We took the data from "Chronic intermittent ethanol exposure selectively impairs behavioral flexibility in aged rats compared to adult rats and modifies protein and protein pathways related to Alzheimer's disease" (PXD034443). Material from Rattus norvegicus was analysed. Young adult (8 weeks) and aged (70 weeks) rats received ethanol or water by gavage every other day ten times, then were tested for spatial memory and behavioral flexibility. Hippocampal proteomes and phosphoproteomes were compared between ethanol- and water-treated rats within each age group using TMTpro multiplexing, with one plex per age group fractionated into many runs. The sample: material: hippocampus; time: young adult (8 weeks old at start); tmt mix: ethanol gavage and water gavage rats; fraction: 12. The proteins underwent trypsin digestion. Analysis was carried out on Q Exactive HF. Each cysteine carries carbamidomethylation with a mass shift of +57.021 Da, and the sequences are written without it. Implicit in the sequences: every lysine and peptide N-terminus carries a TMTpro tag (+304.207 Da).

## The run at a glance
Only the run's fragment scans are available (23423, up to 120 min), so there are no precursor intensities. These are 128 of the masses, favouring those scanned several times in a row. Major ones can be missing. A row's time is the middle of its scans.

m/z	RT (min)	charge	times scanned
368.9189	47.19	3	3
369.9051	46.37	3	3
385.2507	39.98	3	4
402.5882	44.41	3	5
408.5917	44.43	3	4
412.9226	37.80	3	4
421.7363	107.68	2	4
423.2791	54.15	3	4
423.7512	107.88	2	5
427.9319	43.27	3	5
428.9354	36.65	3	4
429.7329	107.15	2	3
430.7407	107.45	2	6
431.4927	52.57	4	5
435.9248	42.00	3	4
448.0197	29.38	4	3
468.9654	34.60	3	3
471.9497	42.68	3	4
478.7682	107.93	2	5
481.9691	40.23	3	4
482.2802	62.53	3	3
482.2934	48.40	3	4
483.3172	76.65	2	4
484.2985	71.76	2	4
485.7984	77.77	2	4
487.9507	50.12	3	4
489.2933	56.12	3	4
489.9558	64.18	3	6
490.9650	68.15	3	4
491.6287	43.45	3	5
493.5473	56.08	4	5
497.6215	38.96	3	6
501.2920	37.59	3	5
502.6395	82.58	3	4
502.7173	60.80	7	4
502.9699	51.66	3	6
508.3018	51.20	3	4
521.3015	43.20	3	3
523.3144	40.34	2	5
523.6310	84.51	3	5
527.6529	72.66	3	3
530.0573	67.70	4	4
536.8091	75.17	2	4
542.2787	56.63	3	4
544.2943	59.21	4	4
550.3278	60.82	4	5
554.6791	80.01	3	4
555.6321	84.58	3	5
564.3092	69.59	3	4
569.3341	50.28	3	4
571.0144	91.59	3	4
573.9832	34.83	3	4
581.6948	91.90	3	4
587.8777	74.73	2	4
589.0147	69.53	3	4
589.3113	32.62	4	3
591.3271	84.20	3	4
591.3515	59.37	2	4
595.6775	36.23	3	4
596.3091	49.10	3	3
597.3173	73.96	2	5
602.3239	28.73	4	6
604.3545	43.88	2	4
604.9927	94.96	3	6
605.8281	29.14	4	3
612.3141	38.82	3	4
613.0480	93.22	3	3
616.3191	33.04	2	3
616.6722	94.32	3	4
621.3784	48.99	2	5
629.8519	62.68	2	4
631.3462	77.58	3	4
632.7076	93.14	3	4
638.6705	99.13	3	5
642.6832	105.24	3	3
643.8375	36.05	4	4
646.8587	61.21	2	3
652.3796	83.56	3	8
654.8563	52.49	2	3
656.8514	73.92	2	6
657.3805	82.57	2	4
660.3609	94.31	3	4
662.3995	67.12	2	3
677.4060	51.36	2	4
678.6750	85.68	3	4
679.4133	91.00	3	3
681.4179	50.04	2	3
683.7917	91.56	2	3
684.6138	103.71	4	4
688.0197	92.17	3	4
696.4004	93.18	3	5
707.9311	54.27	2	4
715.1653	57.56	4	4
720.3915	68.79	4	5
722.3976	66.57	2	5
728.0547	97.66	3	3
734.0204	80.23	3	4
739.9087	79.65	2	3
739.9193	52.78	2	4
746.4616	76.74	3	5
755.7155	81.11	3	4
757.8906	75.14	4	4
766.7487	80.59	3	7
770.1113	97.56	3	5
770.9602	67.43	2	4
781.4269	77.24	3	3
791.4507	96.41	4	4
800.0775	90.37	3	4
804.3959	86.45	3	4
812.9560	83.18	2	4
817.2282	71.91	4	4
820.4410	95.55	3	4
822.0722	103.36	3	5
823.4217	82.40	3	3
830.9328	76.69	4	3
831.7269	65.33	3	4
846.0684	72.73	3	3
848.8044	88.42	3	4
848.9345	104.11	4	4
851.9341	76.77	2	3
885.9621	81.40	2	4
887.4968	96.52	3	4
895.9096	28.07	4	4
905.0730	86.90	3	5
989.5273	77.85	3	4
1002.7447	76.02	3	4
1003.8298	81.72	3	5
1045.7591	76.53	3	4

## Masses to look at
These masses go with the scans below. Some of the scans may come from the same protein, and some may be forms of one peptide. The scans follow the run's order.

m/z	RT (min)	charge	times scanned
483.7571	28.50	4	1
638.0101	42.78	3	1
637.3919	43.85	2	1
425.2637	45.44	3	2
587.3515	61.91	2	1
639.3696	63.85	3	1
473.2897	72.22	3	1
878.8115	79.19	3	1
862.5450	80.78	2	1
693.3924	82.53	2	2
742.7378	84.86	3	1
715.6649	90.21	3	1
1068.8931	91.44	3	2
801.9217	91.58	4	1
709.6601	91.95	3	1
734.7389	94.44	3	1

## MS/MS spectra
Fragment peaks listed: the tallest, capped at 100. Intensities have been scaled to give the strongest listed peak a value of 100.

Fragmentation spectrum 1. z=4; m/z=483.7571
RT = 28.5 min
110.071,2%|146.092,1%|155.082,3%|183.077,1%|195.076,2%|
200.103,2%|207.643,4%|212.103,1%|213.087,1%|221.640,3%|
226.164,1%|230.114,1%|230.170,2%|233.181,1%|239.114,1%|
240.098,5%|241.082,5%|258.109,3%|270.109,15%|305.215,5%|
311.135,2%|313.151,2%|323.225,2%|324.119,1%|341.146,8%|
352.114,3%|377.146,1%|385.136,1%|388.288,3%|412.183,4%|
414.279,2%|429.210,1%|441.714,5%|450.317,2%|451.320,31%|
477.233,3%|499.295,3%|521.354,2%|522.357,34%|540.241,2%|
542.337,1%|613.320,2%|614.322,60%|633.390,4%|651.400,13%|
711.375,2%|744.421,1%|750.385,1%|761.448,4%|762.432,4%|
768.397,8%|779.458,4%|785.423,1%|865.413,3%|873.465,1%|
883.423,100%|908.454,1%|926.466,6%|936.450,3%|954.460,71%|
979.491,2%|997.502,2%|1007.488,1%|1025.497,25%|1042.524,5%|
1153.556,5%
Fragment assignments: 451.320 = y1 +K, 226.164 = y1^2, 522.357 = y2 +A, 651.400 = y3 +E, 779.458 = y4 +Q, 221.640 = b1^2 +H, 499.295 = b2 +G, 614.322 = b3 +D, 711.375 = b4 +P, 768.397 = b5 +G, 883.423 = b6 +D, 954.460 = b7 +A, 1025.497 = b8 +A, 1153.556 = b9 +Q, 633.390 = y3-H2O, 761.448 = y4-H2O, 762.432 = y4-NH3, 750.385 = b5-H2O, 865.413 = b6-H2O, 936.450 = b7-H2O, 1007.488 = b8-H2O, 414.279 = a1, 926.466 = a7, 997.502 = a8, 155.082 = PG internal, 200.103 = AQ internal, 213.087 = DP internal, 230.114 = QE-CO internal, 240.098 = QE-H2O internal, 258.109 = QE internal, 270.109 = GDP internal, 341.146 = PGDA internal, 385.136 = DPGD internal, 412.183 = PGDAA internal, 540.241 = PGDAAQ internal, 110.071 = H immonium, 305.215 = tag ion
Assignment: HGDPGDAAQQEAK (prob. 99%)

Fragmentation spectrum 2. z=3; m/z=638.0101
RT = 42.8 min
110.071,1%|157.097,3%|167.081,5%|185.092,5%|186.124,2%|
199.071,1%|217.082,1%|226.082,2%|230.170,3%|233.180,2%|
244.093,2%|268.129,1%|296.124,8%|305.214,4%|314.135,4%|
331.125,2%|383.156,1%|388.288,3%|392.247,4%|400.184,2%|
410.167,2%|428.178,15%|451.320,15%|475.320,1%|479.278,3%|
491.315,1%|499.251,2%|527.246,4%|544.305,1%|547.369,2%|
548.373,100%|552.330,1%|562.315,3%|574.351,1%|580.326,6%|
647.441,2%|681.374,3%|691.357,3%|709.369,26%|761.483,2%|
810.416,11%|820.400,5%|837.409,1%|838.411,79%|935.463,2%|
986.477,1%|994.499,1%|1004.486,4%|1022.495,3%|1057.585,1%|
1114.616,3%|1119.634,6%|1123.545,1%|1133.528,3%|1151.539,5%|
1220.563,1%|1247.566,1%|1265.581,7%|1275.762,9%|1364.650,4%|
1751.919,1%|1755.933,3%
Fragment assignments: 451.320 = y1 +K, 548.373 = y2 +P, 647.441 = y3 +V, 761.483 = y4 +N, 392.247 = b1 +S, 479.278 = b2 +S, 580.326 = b3 +T, 709.369 = b4 +E, 838.411 = b5 +E, 935.463 = b6 +P, 1022.495 = b7 +S, 1151.539 = b8 +E, 1265.581 = b9 +N, 1364.650 = b10 +V, 1057.585 = y7-NH3, 562.315 = b3-H2O, 691.357 = b4-H2O, 820.400 = b5-H2O, 1004.486 = b7-H2O, 1133.528 = b8-H2O, 1247.566 = b9-H2O, 552.330 = a3, 681.374 = a4, 810.416 = a5, 994.499 = a7, 1123.545 = a8, 157.097 = PS-CO internal, 167.081 = PS-H2O internal, 185.092 = PS internal, 199.071 = SE-H2O internal, 217.082 = SE internal, 226.082 = EN-H2O internal, 244.093 = EN internal, 296.124 = EPS-H2O internal, 314.135 = EPS internal, 331.125 = SEN internal, 428.178 = PSEN internal, 527.246 = PSENV internal, 305.214 = tag ion
Assignment: SSTEEPSENVPK (prob. 99%)

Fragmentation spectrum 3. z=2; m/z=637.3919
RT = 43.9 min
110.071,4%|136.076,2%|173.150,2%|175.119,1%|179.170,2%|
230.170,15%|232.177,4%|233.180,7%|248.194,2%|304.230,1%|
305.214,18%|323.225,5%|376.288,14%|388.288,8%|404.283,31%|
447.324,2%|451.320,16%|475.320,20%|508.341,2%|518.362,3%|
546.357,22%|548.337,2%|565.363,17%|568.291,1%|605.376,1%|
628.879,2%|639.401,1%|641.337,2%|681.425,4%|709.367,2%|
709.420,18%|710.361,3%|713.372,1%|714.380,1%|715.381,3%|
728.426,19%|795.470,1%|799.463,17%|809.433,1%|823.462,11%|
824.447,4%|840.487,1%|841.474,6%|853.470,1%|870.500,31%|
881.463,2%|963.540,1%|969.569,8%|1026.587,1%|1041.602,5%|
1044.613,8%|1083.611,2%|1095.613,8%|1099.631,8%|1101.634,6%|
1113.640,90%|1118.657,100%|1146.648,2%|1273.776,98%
Fragment assignments: 451.320 = y1 +K, 508.341 = y2 +G, 565.363 = y3 +G, 728.426 = y4 +Y, 799.463 = y5 +A, 870.500 = y6 +A, 404.283 = b1 +V, 475.320 = b2 +A, 546.357 = b3 +A, 709.420 = b4 +Y, 823.462 = b6 +GG, 548.337 = y3-NH3, 853.470 = y6-NH3, 376.288 = a1, 447.324 = a2, 518.362 = a3, 681.425 = a4, 795.470 = a6, 628.879 = p-NH3^2, 1273.776 = p, 136.076 = Y immonium, 305.214 = tag ion
Assignment: VAAYGGK (prob. 99%)

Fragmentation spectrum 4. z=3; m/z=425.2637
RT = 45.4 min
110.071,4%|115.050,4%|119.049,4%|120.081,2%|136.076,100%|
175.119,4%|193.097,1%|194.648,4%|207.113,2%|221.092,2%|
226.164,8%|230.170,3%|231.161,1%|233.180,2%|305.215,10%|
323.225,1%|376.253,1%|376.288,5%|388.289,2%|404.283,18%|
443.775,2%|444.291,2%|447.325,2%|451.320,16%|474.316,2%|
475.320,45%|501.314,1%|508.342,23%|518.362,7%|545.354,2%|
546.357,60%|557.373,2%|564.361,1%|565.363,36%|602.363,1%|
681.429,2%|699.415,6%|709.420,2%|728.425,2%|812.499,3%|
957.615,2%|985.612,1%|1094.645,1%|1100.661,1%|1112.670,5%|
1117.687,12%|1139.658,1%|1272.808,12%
Same neutral mass as scan 3, at another charge, but 2 min later. Shared peaks include scan 3's b1, b2, b3, b4, y1, y2, y3 and y4.
Fragment assignments: 451.320 = y1 +K, 226.164 = y1^2, 508.342 = y2 +G, 565.363 = y3 +G, 728.425 = y4 +Y, 404.283 = b1 +V, 475.320 = b2 +A, 546.357 = b3 +A, 709.420 = b4 +Y, 376.288 = a1, 447.325 = a2, 518.362 = a3, 681.429 = a4, 115.050 = GG internal, 193.097 = YG-CO internal, 221.092 = YG internal, 136.076 = Y immonium, 305.215 = tag ion
Assignment: VAAYGGK (prob. 99%)

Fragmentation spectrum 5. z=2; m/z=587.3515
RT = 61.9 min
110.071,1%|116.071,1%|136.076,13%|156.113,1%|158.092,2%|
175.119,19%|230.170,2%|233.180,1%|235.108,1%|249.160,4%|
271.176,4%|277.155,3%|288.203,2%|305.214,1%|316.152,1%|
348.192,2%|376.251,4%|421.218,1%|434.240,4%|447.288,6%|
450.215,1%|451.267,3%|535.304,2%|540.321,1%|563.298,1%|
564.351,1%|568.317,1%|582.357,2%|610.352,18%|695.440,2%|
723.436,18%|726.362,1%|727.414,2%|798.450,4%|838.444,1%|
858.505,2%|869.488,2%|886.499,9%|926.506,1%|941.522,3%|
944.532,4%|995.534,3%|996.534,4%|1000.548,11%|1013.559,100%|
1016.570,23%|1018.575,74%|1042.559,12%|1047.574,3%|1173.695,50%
Fragment assignments: 175.119 = y1 +R, 288.203 = y2 +I, 451.267 = y3 +Y, 564.351 = y4 +I, 727.414 = y5 +Y, 798.450 = y6 +A, 376.251 = b1 +A, 447.288 = b2 +A, 610.352 = b3 +Y, 723.436 = b4 +I, 886.499 = b5 +Y, 158.092 = y1-NH3, 271.176 = y2-NH3, 434.240 = y3-NH3, 582.357 = a3, 695.440 = a4, 858.505 = a5, 1173.695 = p, 348.192 = AYI internal, 136.076 = Y immonium, 305.214 = tag ion
Assignment: AAYIYIR (prob. 99%)

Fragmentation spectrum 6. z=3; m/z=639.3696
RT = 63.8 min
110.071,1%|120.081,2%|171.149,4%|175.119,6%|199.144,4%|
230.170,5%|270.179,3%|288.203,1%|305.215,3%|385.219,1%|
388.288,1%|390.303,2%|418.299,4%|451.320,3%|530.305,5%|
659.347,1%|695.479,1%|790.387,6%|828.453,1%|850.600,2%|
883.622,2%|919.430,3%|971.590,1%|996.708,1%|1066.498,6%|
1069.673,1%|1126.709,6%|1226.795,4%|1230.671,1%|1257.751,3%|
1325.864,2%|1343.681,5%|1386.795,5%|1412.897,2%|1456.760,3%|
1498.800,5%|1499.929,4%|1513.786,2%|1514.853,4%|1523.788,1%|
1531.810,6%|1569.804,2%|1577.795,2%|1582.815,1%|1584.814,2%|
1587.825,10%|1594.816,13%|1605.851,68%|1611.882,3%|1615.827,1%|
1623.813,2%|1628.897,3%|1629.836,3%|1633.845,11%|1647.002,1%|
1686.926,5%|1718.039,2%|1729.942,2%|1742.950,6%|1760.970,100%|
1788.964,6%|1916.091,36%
Fragment assignments: 175.119 = y1 +R, 288.203 = y2 +L, 530.305 = y4 +QN, 659.347 = y5 +E, 790.387 = y6 +M, 919.430 = y7 +E, 1066.498 = y8 +F, 1498.800 = y9 +K, 418.299 = b1 +I, 850.600 = b2 +K, 1126.709 = b4 +FE, 1257.751 = b5 +M, 1386.795 = b6 +E, 1514.853 = b7 +Q, 1628.897 = b8 +N, 385.219 = y3-NH3, 1611.882 = b8-NH3, 390.303 = a1, 1916.091 = p, 120.081 = F immonium, 305.215 = tag ion
Assignment: IKFEMEQNLR (prob. 99%)

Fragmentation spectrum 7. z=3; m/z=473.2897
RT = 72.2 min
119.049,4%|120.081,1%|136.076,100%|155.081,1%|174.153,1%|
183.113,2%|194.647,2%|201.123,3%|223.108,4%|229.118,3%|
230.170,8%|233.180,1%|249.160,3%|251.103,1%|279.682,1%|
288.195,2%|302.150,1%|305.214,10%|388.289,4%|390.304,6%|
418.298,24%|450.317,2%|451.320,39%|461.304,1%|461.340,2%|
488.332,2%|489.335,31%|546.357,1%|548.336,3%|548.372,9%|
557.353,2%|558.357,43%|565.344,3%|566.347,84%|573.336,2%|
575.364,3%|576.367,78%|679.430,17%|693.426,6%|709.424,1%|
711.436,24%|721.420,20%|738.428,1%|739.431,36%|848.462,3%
Fragment assignments: 451.320 = y1 +K, 566.347 = y2 +D, 679.430 = y3 +L, 418.298 = b1 +L, 489.335 = b2 +A, 576.367 = b3 +S, 739.431 = b4 +Y, 548.336 = y2-H2O, 558.357 = b3-H2O, 721.420 = b4-H2O, 390.304 = a1, 461.340 = a2, 548.372 = a3, 711.436 = a4, 201.123 = LD-CO internal, 223.108 = SY-CO internal, 229.118 = LD internal, 251.103 = SY internal, 136.076 = Y immonium, 305.214 = tag ion
Assignment: LASYLDK (prob. 99%)

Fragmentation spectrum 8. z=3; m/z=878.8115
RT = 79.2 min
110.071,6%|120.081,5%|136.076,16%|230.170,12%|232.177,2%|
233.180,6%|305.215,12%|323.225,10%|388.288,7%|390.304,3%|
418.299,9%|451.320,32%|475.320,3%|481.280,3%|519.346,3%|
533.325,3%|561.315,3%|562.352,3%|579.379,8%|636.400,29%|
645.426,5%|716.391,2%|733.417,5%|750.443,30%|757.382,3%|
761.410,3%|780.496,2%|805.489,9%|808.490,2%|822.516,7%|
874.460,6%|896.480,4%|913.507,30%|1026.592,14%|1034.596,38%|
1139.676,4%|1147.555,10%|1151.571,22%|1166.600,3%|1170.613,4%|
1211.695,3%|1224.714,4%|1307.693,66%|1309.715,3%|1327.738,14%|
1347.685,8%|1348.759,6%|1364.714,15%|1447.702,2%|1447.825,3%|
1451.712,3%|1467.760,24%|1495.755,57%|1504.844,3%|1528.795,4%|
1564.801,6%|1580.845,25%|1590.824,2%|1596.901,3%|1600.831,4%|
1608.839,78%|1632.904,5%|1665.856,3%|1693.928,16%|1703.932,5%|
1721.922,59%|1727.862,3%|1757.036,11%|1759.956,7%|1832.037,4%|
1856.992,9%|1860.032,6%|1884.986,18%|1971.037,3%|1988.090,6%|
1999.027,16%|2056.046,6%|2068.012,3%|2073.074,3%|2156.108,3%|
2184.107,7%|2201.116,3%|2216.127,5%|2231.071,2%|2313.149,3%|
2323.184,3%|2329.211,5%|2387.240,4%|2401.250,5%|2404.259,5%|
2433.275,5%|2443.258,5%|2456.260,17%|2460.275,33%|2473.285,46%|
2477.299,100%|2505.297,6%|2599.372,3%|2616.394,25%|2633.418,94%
Fragment assignments: 451.320 = y1 +K, 579.379 = y2 +Q, 636.400 = y3 +G, 750.443 = y4 +N, 913.507 = y5 +Y, 1026.592 = y6 +L, 1139.676 = y7 +L, 1327.738 = y9 +GM, 1600.831 = y12 +SAD, 418.299 = b1 +I, 519.346 = b2 +T, 822.516 = b4 +FR, 1034.596 = b6 +PD, 561.315 = b7^2 +S, 1307.693 = b9 +AD, 1364.714 = b10 +G, 1495.755 = b11 +M, 1608.839 = b12 +L, 1721.922 = b13 +L, 1884.986 = b14 +Y, 1999.027 = b15 +N, 2056.046 = b16 +G, 2184.107 = b17 +Q, 562.352 = y2-NH3, 733.417 = y4-NH3, 896.480 = y5-NH3, 805.489 = b4-NH3, 1347.685 = b10-NH3, 1590.824 = b12-H2O, 390.304 = a1, 1467.760 = a11, 1580.845 = a12, 1693.928 = a13, 1856.992 = a14, 1971.037 = a15, 2156.108 = a17, 120.081 = F immonium, 136.076 = Y immonium, 305.215 = tag ion
Assignment: ITFRPDSADGMLLYNGQK (prob. 99%)

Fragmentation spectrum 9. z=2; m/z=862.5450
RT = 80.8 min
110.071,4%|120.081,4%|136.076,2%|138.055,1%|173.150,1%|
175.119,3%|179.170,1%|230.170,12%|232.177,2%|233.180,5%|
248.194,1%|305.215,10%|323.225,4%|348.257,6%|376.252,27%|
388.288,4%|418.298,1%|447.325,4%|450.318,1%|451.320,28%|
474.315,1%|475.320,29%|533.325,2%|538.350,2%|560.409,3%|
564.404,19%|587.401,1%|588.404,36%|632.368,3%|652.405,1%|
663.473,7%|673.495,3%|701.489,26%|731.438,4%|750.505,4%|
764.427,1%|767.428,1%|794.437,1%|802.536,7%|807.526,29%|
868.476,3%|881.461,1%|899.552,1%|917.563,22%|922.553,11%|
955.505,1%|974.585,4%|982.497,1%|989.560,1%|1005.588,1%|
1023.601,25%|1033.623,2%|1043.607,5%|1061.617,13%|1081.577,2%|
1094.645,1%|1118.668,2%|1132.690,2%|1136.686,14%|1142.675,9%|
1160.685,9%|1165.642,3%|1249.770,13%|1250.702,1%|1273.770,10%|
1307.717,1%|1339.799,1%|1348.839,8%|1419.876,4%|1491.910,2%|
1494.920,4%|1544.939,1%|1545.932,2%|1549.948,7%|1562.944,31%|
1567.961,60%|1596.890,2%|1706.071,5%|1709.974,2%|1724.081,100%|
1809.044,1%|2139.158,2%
Fragment assignments: 451.320 = y1 +K, 564.404 = y2 +L, 663.473 = y3 +V, 750.505 = y4 +S, 807.526 = y5 +G, 922.553 = y6 +D, 1023.601 = y7 +T, 1136.686 = y8 +I, 1249.770 = y9 +L, 1348.839 = y10 +V, 376.252 = b1 +A, 475.320 = b2 +V, 588.404 = b3 +L, 701.489 = b4 +I, 802.536 = b5 +T, 917.563 = b6 +D, 974.585 = b7 +G, 1061.617 = b8 +S, 1160.685 = b9 +V, 1273.770 = b10 +L, 1005.588 = y7-H2O, 1118.668 = y8-H2O, 899.552 = b6-H2O, 1043.607 = b8-H2O, 1142.675 = b9-H2O, 348.257 = a1, 447.325 = a2, 560.409 = a3, 673.495 = a4, 1033.623 = a8, 1132.690 = a9, 1724.081 = p, 305.215 = tag ion
Assignment: AVLITDGSVLK (prob. 99%)

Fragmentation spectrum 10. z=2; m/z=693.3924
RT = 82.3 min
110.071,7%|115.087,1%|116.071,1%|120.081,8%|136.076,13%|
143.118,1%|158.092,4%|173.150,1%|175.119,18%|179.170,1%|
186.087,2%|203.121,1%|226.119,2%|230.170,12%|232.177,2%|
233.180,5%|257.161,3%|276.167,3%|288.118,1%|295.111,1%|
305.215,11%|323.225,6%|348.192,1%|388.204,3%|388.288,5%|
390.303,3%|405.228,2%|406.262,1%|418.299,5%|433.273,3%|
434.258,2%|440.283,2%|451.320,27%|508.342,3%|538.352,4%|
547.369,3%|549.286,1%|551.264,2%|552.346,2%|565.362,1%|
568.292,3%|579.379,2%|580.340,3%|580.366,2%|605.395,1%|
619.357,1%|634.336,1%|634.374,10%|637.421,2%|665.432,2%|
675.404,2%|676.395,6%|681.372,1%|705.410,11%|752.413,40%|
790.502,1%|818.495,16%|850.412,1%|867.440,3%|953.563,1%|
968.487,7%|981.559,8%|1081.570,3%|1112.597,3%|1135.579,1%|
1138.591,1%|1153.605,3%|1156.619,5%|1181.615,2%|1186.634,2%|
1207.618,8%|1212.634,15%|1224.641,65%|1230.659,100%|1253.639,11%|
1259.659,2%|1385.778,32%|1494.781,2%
Fragment assignments: 175.119 = y1 +R, 405.228 = y3 +MV, 568.292 = y4 +Y, 681.372 = y5 +L, 752.413 = y6 +A, 867.440 = y7 +D, 968.487 = y8 +T, 418.299 = b1 +L, 634.374 = b3 +TD, 705.410 = b4 +A, 818.495 = b5 +L, 981.559 = b6 +Y, 1112.597 = b7 +M, 158.092 = y1-NH3, 257.161 = y2-NH3, 388.204 = y3-NH3, 551.264 = y4-NH3, 850.412 = y7-NH3, 390.303 = a1, 790.502 = a5, 953.563 = a6, 1385.778 = p, 288.118 = TDA internal, 348.192 = ALY internal, 136.076 = Y immonium, 305.215 = tag ion
Assignment: LTDALYMVR (prob. 99%)

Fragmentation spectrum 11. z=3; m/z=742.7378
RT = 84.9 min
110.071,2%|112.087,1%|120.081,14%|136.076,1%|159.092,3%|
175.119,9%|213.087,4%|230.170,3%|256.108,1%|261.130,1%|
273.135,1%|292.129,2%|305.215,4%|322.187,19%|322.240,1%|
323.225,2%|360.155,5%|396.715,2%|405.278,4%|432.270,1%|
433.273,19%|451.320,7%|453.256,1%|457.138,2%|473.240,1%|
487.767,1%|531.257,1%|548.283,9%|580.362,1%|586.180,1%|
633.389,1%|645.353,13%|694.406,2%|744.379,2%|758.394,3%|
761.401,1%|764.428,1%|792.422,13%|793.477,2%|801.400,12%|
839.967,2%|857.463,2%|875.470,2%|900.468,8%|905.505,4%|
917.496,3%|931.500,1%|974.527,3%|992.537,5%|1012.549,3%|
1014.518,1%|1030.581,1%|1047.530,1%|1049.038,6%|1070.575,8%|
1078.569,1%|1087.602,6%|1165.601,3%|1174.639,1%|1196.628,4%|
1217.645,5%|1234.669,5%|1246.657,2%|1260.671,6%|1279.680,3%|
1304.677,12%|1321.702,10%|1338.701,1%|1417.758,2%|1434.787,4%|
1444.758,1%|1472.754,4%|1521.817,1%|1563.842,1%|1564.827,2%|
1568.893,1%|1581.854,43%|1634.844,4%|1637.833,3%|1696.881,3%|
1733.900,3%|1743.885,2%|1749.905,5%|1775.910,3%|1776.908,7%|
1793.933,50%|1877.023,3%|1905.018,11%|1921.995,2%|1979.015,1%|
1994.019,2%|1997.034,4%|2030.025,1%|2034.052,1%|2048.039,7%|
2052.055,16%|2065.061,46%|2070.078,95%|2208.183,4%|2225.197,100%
Fragment assignments: 175.119 = y1 +R, 322.187 = y2 +F, 548.283 = y4 +PE, 761.401 = y6 +GR, 917.496 = y8 +VG, 1030.581 = y9 +L, 1087.602 = y10 +G, 1234.669 = y11 +F, 1321.702 = y12 +S, 1434.787 = y13 +I, 1581.854 = y14 +F, 1696.881 = y15 +D, 1793.933 = y16 +P, 433.273 = b1 +Q, 645.353 = b3 +PD, 792.422 = b4 +F, 905.505 = b5 +I, 992.537 = b6 +S, 1196.628 = b8 +FG, 839.967 = b13^2, 1905.018 = b15 +PE, 531.257 = y4-NH3, 744.379 = y6-NH3, 801.400 = y7-NH3, 900.468 = y8-NH3, 1070.575 = y10-NH3, 1217.645 = y11-NH3, 1304.677 = y12-NH3, 1417.758 = y13-NH3, 1563.842 = y14-H2O, 1564.827 = y14-NH3, 1775.910 = y16-H2O, 1776.908 = y16-NH3, 974.527 = b6-H2O, 405.278 = a1, 764.428 = a4, 1877.023 = a15, 213.087 = PD internal, 292.129 = SFG internal, 360.155 = PDF internal, 473.240 = PDFI internal, 112.087 = R-NH3 immonium, 120.081 = F immonium, 305.215 = tag ion
Assignment: QPDFISFGLVGGRPEFR (prob. 99%)

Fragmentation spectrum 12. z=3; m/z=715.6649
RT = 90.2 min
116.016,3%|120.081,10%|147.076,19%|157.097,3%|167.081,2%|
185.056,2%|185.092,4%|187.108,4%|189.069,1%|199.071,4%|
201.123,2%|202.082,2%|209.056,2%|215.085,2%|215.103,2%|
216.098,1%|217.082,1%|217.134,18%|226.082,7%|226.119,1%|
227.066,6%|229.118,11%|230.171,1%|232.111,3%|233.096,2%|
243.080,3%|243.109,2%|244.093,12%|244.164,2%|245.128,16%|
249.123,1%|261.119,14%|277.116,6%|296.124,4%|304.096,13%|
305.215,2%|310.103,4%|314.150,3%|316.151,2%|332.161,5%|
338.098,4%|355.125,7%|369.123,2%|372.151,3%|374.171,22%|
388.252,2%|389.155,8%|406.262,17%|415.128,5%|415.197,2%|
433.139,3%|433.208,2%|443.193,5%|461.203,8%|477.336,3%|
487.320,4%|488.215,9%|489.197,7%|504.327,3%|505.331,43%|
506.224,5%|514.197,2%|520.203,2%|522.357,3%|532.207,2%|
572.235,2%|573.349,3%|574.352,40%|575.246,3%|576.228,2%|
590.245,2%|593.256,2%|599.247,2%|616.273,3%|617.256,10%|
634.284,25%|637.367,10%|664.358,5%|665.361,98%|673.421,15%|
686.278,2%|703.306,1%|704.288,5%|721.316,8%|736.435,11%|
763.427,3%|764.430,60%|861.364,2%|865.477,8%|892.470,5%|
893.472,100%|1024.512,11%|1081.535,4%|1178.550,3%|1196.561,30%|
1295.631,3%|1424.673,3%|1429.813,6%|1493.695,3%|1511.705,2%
Fragment assignments: 147.076 = y1 +Q, 261.119 = y2 +N, 634.284 = y5 +PFE, 721.316 = y6 +S, 406.262 = b1 +T, 505.331 = b2 +V, 665.361 = b3 +C, 764.430 = b4 +V, 893.472 = b5 +E, 1024.512 = b6 +M, 1081.535 = b7 +G, 1196.561 = b8 +D, 1295.631 = b9 +V, 1424.673 = b10 +E, 1511.705 = b11 +S, 243.109 = y2-H2O, 244.093 = y2-NH3, 372.151 = y3-H2O, 520.203 = y4-NH3, 616.273 = y5-H2O, 617.256 = y5-NH3, 703.306 = y6-H2O, 704.288 = y6-NH3, 487.320 = b2-H2O, 1178.550 = b8-H2O, 1493.695 = b11-H2O, 477.336 = a2, 637.367 = a3, 736.435 = a4, 865.477 = a5, 157.097 = SP-CO internal, 167.081 = SP-H2O internal, 185.092 = SP internal, 187.108 = DV-CO internal, 189.069 = MG internal, 199.071 = ES-H2O internal, 201.123 = VE-CO internal, 215.103 = DV internal, 217.082 = ES internal, 217.134 = PF-CO internal, 229.118 = VE internal, 245.128 = PF internal, 249.123 = FE-CO internal, 277.116 = FE internal, 304.096 = MGD internal, 314.150 = SPF-H2O internal, 316.151 = VES internal, 332.161 = SPF internal, 374.171 = PFE internal, 433.139 = EMGD internal, 461.203 = ESPF internal, 488.215 = VCVE internal, 120.081 = F immonium, 305.215 = tag ion
Assignment: TVCVEMGDVESPFENQ (prob. 99%)

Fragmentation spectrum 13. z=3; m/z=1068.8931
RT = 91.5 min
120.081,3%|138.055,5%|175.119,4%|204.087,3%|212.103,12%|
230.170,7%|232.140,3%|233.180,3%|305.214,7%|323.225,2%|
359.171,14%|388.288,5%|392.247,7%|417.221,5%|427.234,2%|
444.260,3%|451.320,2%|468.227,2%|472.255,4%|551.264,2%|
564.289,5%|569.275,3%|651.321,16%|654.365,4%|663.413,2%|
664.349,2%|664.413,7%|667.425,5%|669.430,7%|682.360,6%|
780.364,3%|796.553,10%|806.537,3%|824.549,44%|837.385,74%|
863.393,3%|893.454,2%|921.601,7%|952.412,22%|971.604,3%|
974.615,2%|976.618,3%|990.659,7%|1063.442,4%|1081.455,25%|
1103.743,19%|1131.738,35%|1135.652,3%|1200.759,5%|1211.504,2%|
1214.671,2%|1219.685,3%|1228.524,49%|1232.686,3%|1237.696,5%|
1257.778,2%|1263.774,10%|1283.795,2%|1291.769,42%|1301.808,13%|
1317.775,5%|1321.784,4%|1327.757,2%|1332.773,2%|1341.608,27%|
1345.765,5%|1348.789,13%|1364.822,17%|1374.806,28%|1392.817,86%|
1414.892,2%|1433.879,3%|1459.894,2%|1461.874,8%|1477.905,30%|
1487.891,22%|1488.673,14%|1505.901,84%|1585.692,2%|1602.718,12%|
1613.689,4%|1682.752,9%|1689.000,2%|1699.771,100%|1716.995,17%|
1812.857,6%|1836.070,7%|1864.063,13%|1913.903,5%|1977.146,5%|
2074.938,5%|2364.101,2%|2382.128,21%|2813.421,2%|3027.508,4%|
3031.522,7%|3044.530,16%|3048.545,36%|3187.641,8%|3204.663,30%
Fragment assignments: 175.119 = y1 +R, 232.140 = y2 +G, 417.221 = y4 +GQ, 564.289 = y5 +F, 651.321 = y6 +S, 780.364 = y7 +E, 837.385 = y8 +G, 952.412 = y9 +D, 1081.455 = y10 +E, 1228.524 = y11 +F, 1341.608 = y12 +L, 1488.673 = y13 +F, 1602.718 = y14 +N, 1699.771 = y15 +P, 1812.857 = y16 +L, 1913.903 = y17 +T, 2813.421 = y22, 392.247 = b1 +S, 824.549 = b2 +K, 921.601 = b3 +P, 1131.738 = b5 +PI, 1291.769 = b6 +C, 1392.817 = b7 +T, 1505.901 = b8 +L, 1716.995 = b10 +PN, 1864.063 = b11 +F, 1977.146 = b12 +L, 1063.442 = y10-H2O, 1211.504 = y11-NH3, 1585.692 = y14-NH3, 1682.752 = y15-NH3, 2364.101 = y21-NH3, 806.537 = b2-H2O, 1374.806 = b7-H2O, 1487.891 = b8-H2O, 796.553 = a2, 1103.743 = a5, 1263.774 = a6, 1364.822 = a7, 1477.905 = a8, 1689.000 = a10, 1836.070 = a11, 3204.663 = p, 212.103 = PN internal, 359.171 = PNF internal, 468.227 = PPIC internal, 472.255 = LPNF internal, 569.275 = PPICT internal, 682.360 = PPICTL internal, 120.081 = F immonium, 305.214 = tag ion
Assignment: SKPPICTLPNFLFEDGESFGQGR (prob. 99%)

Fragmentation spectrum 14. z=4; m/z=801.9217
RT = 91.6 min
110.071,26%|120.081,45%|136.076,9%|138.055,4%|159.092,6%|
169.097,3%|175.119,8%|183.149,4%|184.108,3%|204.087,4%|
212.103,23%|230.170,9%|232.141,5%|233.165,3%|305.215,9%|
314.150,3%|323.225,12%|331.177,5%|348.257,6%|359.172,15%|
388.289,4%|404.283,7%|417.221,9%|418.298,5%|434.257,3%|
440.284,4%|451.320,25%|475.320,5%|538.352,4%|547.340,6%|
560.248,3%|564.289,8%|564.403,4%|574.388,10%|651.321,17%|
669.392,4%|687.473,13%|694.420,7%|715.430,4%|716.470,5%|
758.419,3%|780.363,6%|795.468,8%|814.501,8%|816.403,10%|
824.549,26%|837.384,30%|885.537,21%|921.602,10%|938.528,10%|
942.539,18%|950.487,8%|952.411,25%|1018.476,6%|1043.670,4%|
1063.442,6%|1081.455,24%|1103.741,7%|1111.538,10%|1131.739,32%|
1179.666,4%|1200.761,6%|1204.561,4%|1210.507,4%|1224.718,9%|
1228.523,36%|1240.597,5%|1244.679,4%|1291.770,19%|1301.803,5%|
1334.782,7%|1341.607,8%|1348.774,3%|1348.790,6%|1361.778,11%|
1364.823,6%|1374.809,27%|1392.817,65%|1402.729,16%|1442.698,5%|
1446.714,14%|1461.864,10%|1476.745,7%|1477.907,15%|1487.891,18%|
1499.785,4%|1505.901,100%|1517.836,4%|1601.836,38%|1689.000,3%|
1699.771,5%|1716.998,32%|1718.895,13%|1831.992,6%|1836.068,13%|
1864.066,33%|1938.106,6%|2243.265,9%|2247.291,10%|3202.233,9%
Same neutral mass as scan 13, in a different charge state and at about the same time. Shared peaks include that scan's y6, y7, y8, y9, y10, y11, y12 and y15.
Fragment assignments: 175.119 = y1 +R, 232.141 = y2 +G, 417.221 = y4 +GQ, 564.289 = y5 +F, 651.321 = y6 +S, 780.363 = y7 +E, 837.384 = y8 +G, 952.411 = y9 +D, 1081.455 = y10 +E, 1228.523 = y11 +F, 1341.607 = y12 +L, 1699.771 = y15 +PNF, 824.549 = b2 +SK, 921.602 = b3 +P, 1131.739 = b5 +PI, 1291.770 = b6 +C, 1392.817 = b7 +T, 1505.901 = b8 +L, 1716.998 = b10 +PN, 1864.066 = b11 +F, 1063.442 = y10-H2O, 1210.507 = y11-H2O, 1374.809 = b7-H2O, 1487.891 = b8-H2O, 1103.741 = a5, 1364.823 = a7, 1477.907 = a8, 1689.000 = a10, 1836.068 = a11, 184.108 = PN-CO internal, 212.103 = PN internal, 359.172 = PNF internal, 120.081 = F immonium, 305.215 = tag ion
Assignment: SKPPICTLPNFLFEDGESFGQGR (prob. 99%)

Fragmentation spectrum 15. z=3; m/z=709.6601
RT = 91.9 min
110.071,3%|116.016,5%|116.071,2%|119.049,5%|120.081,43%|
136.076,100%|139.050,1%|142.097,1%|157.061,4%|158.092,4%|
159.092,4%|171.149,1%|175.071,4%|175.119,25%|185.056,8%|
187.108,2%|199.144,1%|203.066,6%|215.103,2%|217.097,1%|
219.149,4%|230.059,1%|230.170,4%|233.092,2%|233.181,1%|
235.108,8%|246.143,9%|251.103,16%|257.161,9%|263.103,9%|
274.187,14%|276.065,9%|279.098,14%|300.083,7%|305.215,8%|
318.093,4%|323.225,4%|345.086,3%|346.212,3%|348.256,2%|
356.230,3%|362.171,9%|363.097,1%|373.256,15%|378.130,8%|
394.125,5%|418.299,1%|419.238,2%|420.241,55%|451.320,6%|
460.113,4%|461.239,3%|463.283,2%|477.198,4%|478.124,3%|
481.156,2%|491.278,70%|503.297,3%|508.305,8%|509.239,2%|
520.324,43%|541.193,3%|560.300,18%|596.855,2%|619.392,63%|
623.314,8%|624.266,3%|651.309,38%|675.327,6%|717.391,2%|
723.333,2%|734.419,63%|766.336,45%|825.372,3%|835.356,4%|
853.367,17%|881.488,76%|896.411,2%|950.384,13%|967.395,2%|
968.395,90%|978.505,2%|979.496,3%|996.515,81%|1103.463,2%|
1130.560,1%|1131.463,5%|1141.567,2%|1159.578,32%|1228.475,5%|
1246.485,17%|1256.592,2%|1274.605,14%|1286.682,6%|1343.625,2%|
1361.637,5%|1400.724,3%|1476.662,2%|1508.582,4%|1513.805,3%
Fragment assignments: 175.119 = y1 +R, 274.187 = y2 +V, 373.256 = y3 +V, 520.324 = y4 +F, 619.392 = y5 +V, 734.419 = y6 +D, 881.488 = y7 +F, 996.515 = y8 +D, 1159.578 = y9 +Y, 1274.605 = y10 +D, 1361.637 = y11 +S, 1476.662 = y12 +D, 420.241 = b1 +N[+0.9840], 491.278 = b2 +A, 651.309 = b3 +C, 766.336 = b4 +D, 853.367 = b5 +S, 968.395 = b6 +D, 1131.463 = b7 +Y, 1246.485 = b8 +D, 1508.582 = b10 +FD, 158.092 = y1-NH3, 257.161 = y2-NH3, 356.230 = y3-NH3, 503.297 = y4-NH3, 717.391 = y6-NH3, 978.505 = y8-H2O, 979.496 = y8-NH3, 1141.567 = y9-H2O, 1256.592 = y10-H2O, 1343.625 = y11-H2O, 835.356 = b5-H2O, 950.384 = b6-H2O, 1228.475 = b8-H2O, 463.283 = a2, 623.314 = a3, 825.372 = a5, 1103.463 = a7, 171.149 = VV-CO internal, 175.071 = DS-CO internal, 185.056 = DS-H2O internal, 187.108 = DV-CO internal, 199.144 = VV internal, 203.066 = DS internal, 215.103 = DV internal, 235.108 = DF-CO internal, 251.103 = DY-CO internal, 263.103 = DF internal, 276.065 = CD internal, 279.098 = DY internal, 300.083 = DSD-H2O internal, 318.093 = DSD internal, 345.086 = CDS-H2O internal, 346.212 = VFV internal, 362.171 = FDV internal, 363.097 = CDS internal, 378.130 = DFD internal, 394.125 = DYD internal, 461.239 = DVFV internal, 477.198 = DFDV internal, 478.124 = CDSD internal, 481.156 = DSDY internal, 509.239 = FDVF internal, 541.193 = DYDF internal, 120.081 = F immonium, 136.076 = Y immonium, 305.215 = tag ion
Assignment: N[+0.9840]ACDSDYDFDVFVVR (prob. 99%)

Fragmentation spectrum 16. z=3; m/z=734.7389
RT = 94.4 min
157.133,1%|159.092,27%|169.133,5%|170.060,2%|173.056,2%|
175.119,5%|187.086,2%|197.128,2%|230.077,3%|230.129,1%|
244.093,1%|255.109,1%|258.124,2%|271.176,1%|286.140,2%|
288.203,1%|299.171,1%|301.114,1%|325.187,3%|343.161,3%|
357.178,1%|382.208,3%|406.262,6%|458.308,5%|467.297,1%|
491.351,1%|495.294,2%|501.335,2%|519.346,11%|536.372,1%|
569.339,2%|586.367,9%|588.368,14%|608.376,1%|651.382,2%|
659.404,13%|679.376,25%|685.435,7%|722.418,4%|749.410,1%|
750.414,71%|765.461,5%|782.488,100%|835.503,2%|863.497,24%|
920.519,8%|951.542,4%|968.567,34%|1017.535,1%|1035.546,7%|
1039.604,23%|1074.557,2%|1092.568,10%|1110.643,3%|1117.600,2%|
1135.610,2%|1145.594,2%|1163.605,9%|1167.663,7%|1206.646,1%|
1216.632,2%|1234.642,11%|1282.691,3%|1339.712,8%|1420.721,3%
Fragment assignments: 175.119 = y1 +R, 288.203 = y2 +I, 458.308 = y4 +GL, 586.367 = y5 +Q, 685.435 = y6 +V, 782.488 = y7 +P, 968.567 = y8 +W, 1039.604 = y9 +A, 1110.643 = y10 +A, 1167.663 = y11 +G, 1282.691 = y12 +D, 1339.712 = y13 +G, 406.262 = b1 +T, 519.346 = b2 +I, 679.376 = b3 +C, 750.414 = b4 +A, 863.497 = b5 +L, 920.519 = b6 +G, 1035.546 = b7 +D, 1092.568 = b8 +G, 1163.605 = b9 +A, 1234.642 = b10 +A, 1420.721 = b11 +W, 271.176 = y2-NH3, 569.339 = y5-NH3, 765.461 = y7-NH3, 951.542 = y8-NH3, 501.335 = b2-H2O, 1017.535 = b7-H2O, 1074.557 = b8-H2O, 1145.594 = b9-H2O, 1216.632 = b10-H2O, 491.351 = a2, 651.382 = a3, 722.418 = a4, 835.503 = a5, 1135.610 = a9, 1206.646 = a10, 169.133 = PV-CO internal, 173.056 = GD internal, 197.128 = PV internal, 230.077 = GDG internal, 230.129 = AW-CO internal, 244.093 = DGA internal, 258.124 = AW internal, 286.140 = LGD internal, 299.171 = QGL internal, 301.114 = GDGA internal, 325.187 = PVQ internal, 343.161 = LGDG internal, 357.178 = ALGD internal, 382.208 = PVQG internal, 495.294 = PVQGL internal, 608.376 = PVQGLI internal, 159.092 = W immonium
Assignment: TICALGDGAAWPVQGLIR (prob. 99%)

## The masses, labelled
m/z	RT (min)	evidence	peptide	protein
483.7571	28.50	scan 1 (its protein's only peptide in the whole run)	HGDPGDAAQQEAK	Programmed cell death protein 5 (A6JAC4) (rests on one peptide)
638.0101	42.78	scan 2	SSTEEPSENVPK	Chm
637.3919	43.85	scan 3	VAAYGGK	Hspg2
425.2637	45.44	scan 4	VAAYGGK	Hspg2
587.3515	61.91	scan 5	AAYIYIR	Ndufv1
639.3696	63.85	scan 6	IKFEMEQNLR	KRT9 of Homo sapiens (or a close relative), a contaminant
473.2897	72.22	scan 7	LASYLDK	KRT9 of Homo sapiens (or a close relative), a contaminant
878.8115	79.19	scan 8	ITFRPDSADGMLLYNGQK	Hspg2
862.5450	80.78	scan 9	AVLITDGSVLK	Chm
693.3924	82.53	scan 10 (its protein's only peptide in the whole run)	LTDALYMVR	Car7 (rests on one peptide)
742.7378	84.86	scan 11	QPDFISFGLVGGRPEFR	Hspg2
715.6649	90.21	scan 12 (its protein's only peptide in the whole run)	TVCVEMGDVESPFENQ	Aldh9a1 (rests on one peptide)
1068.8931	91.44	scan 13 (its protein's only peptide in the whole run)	SKPPICTLPNFLFEDGESFGQGR	Tbck (rests on one peptide)
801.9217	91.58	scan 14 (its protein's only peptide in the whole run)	SKPPICTLPNFLFEDGESFGQGR	Tbck (rests on one peptide)
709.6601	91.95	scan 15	N[+0.9840]ACDSDYDFDVFVVR	Ndufv1
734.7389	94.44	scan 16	TICALGDGAAWPVQGLIR	Ndufv1

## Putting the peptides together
- Scans 2 and 9: 2 peptides of Rab proteins geranylgeranyltransferase component A 1 (Chm, P37727). These scans cover residues 188-199 and 452-462 of its 650 residues.
- Scans 3, 4, 8 and 11: 3 peptides of Basement membrane-specific heparan sulfate proteoglycan core protein (Hspg2, A0A8I6A2S5). These scans cover residues 1424-1430, 3702-3719 and 3732-3748 of its 4402 residues.
- Scans 5, 15 and 16: 3 peptides of NADH dehydrogenase [ubiquinone] flavoprotein 1, mitochondrial (Ndufv1, A0A8I6ALF5). These scans cover residues 153-159, 185-199 and 423-440 of its 464 residues.
- Scans 6 and 7: 2 peptides of Keratin, type I cytoskeletal 9 (KRT9, P35527, Homo sapiens), a common contaminant. These scans cover residues 164-170 and 241-250 of its 623 residues. 1 of the peptides could also come from a close relative.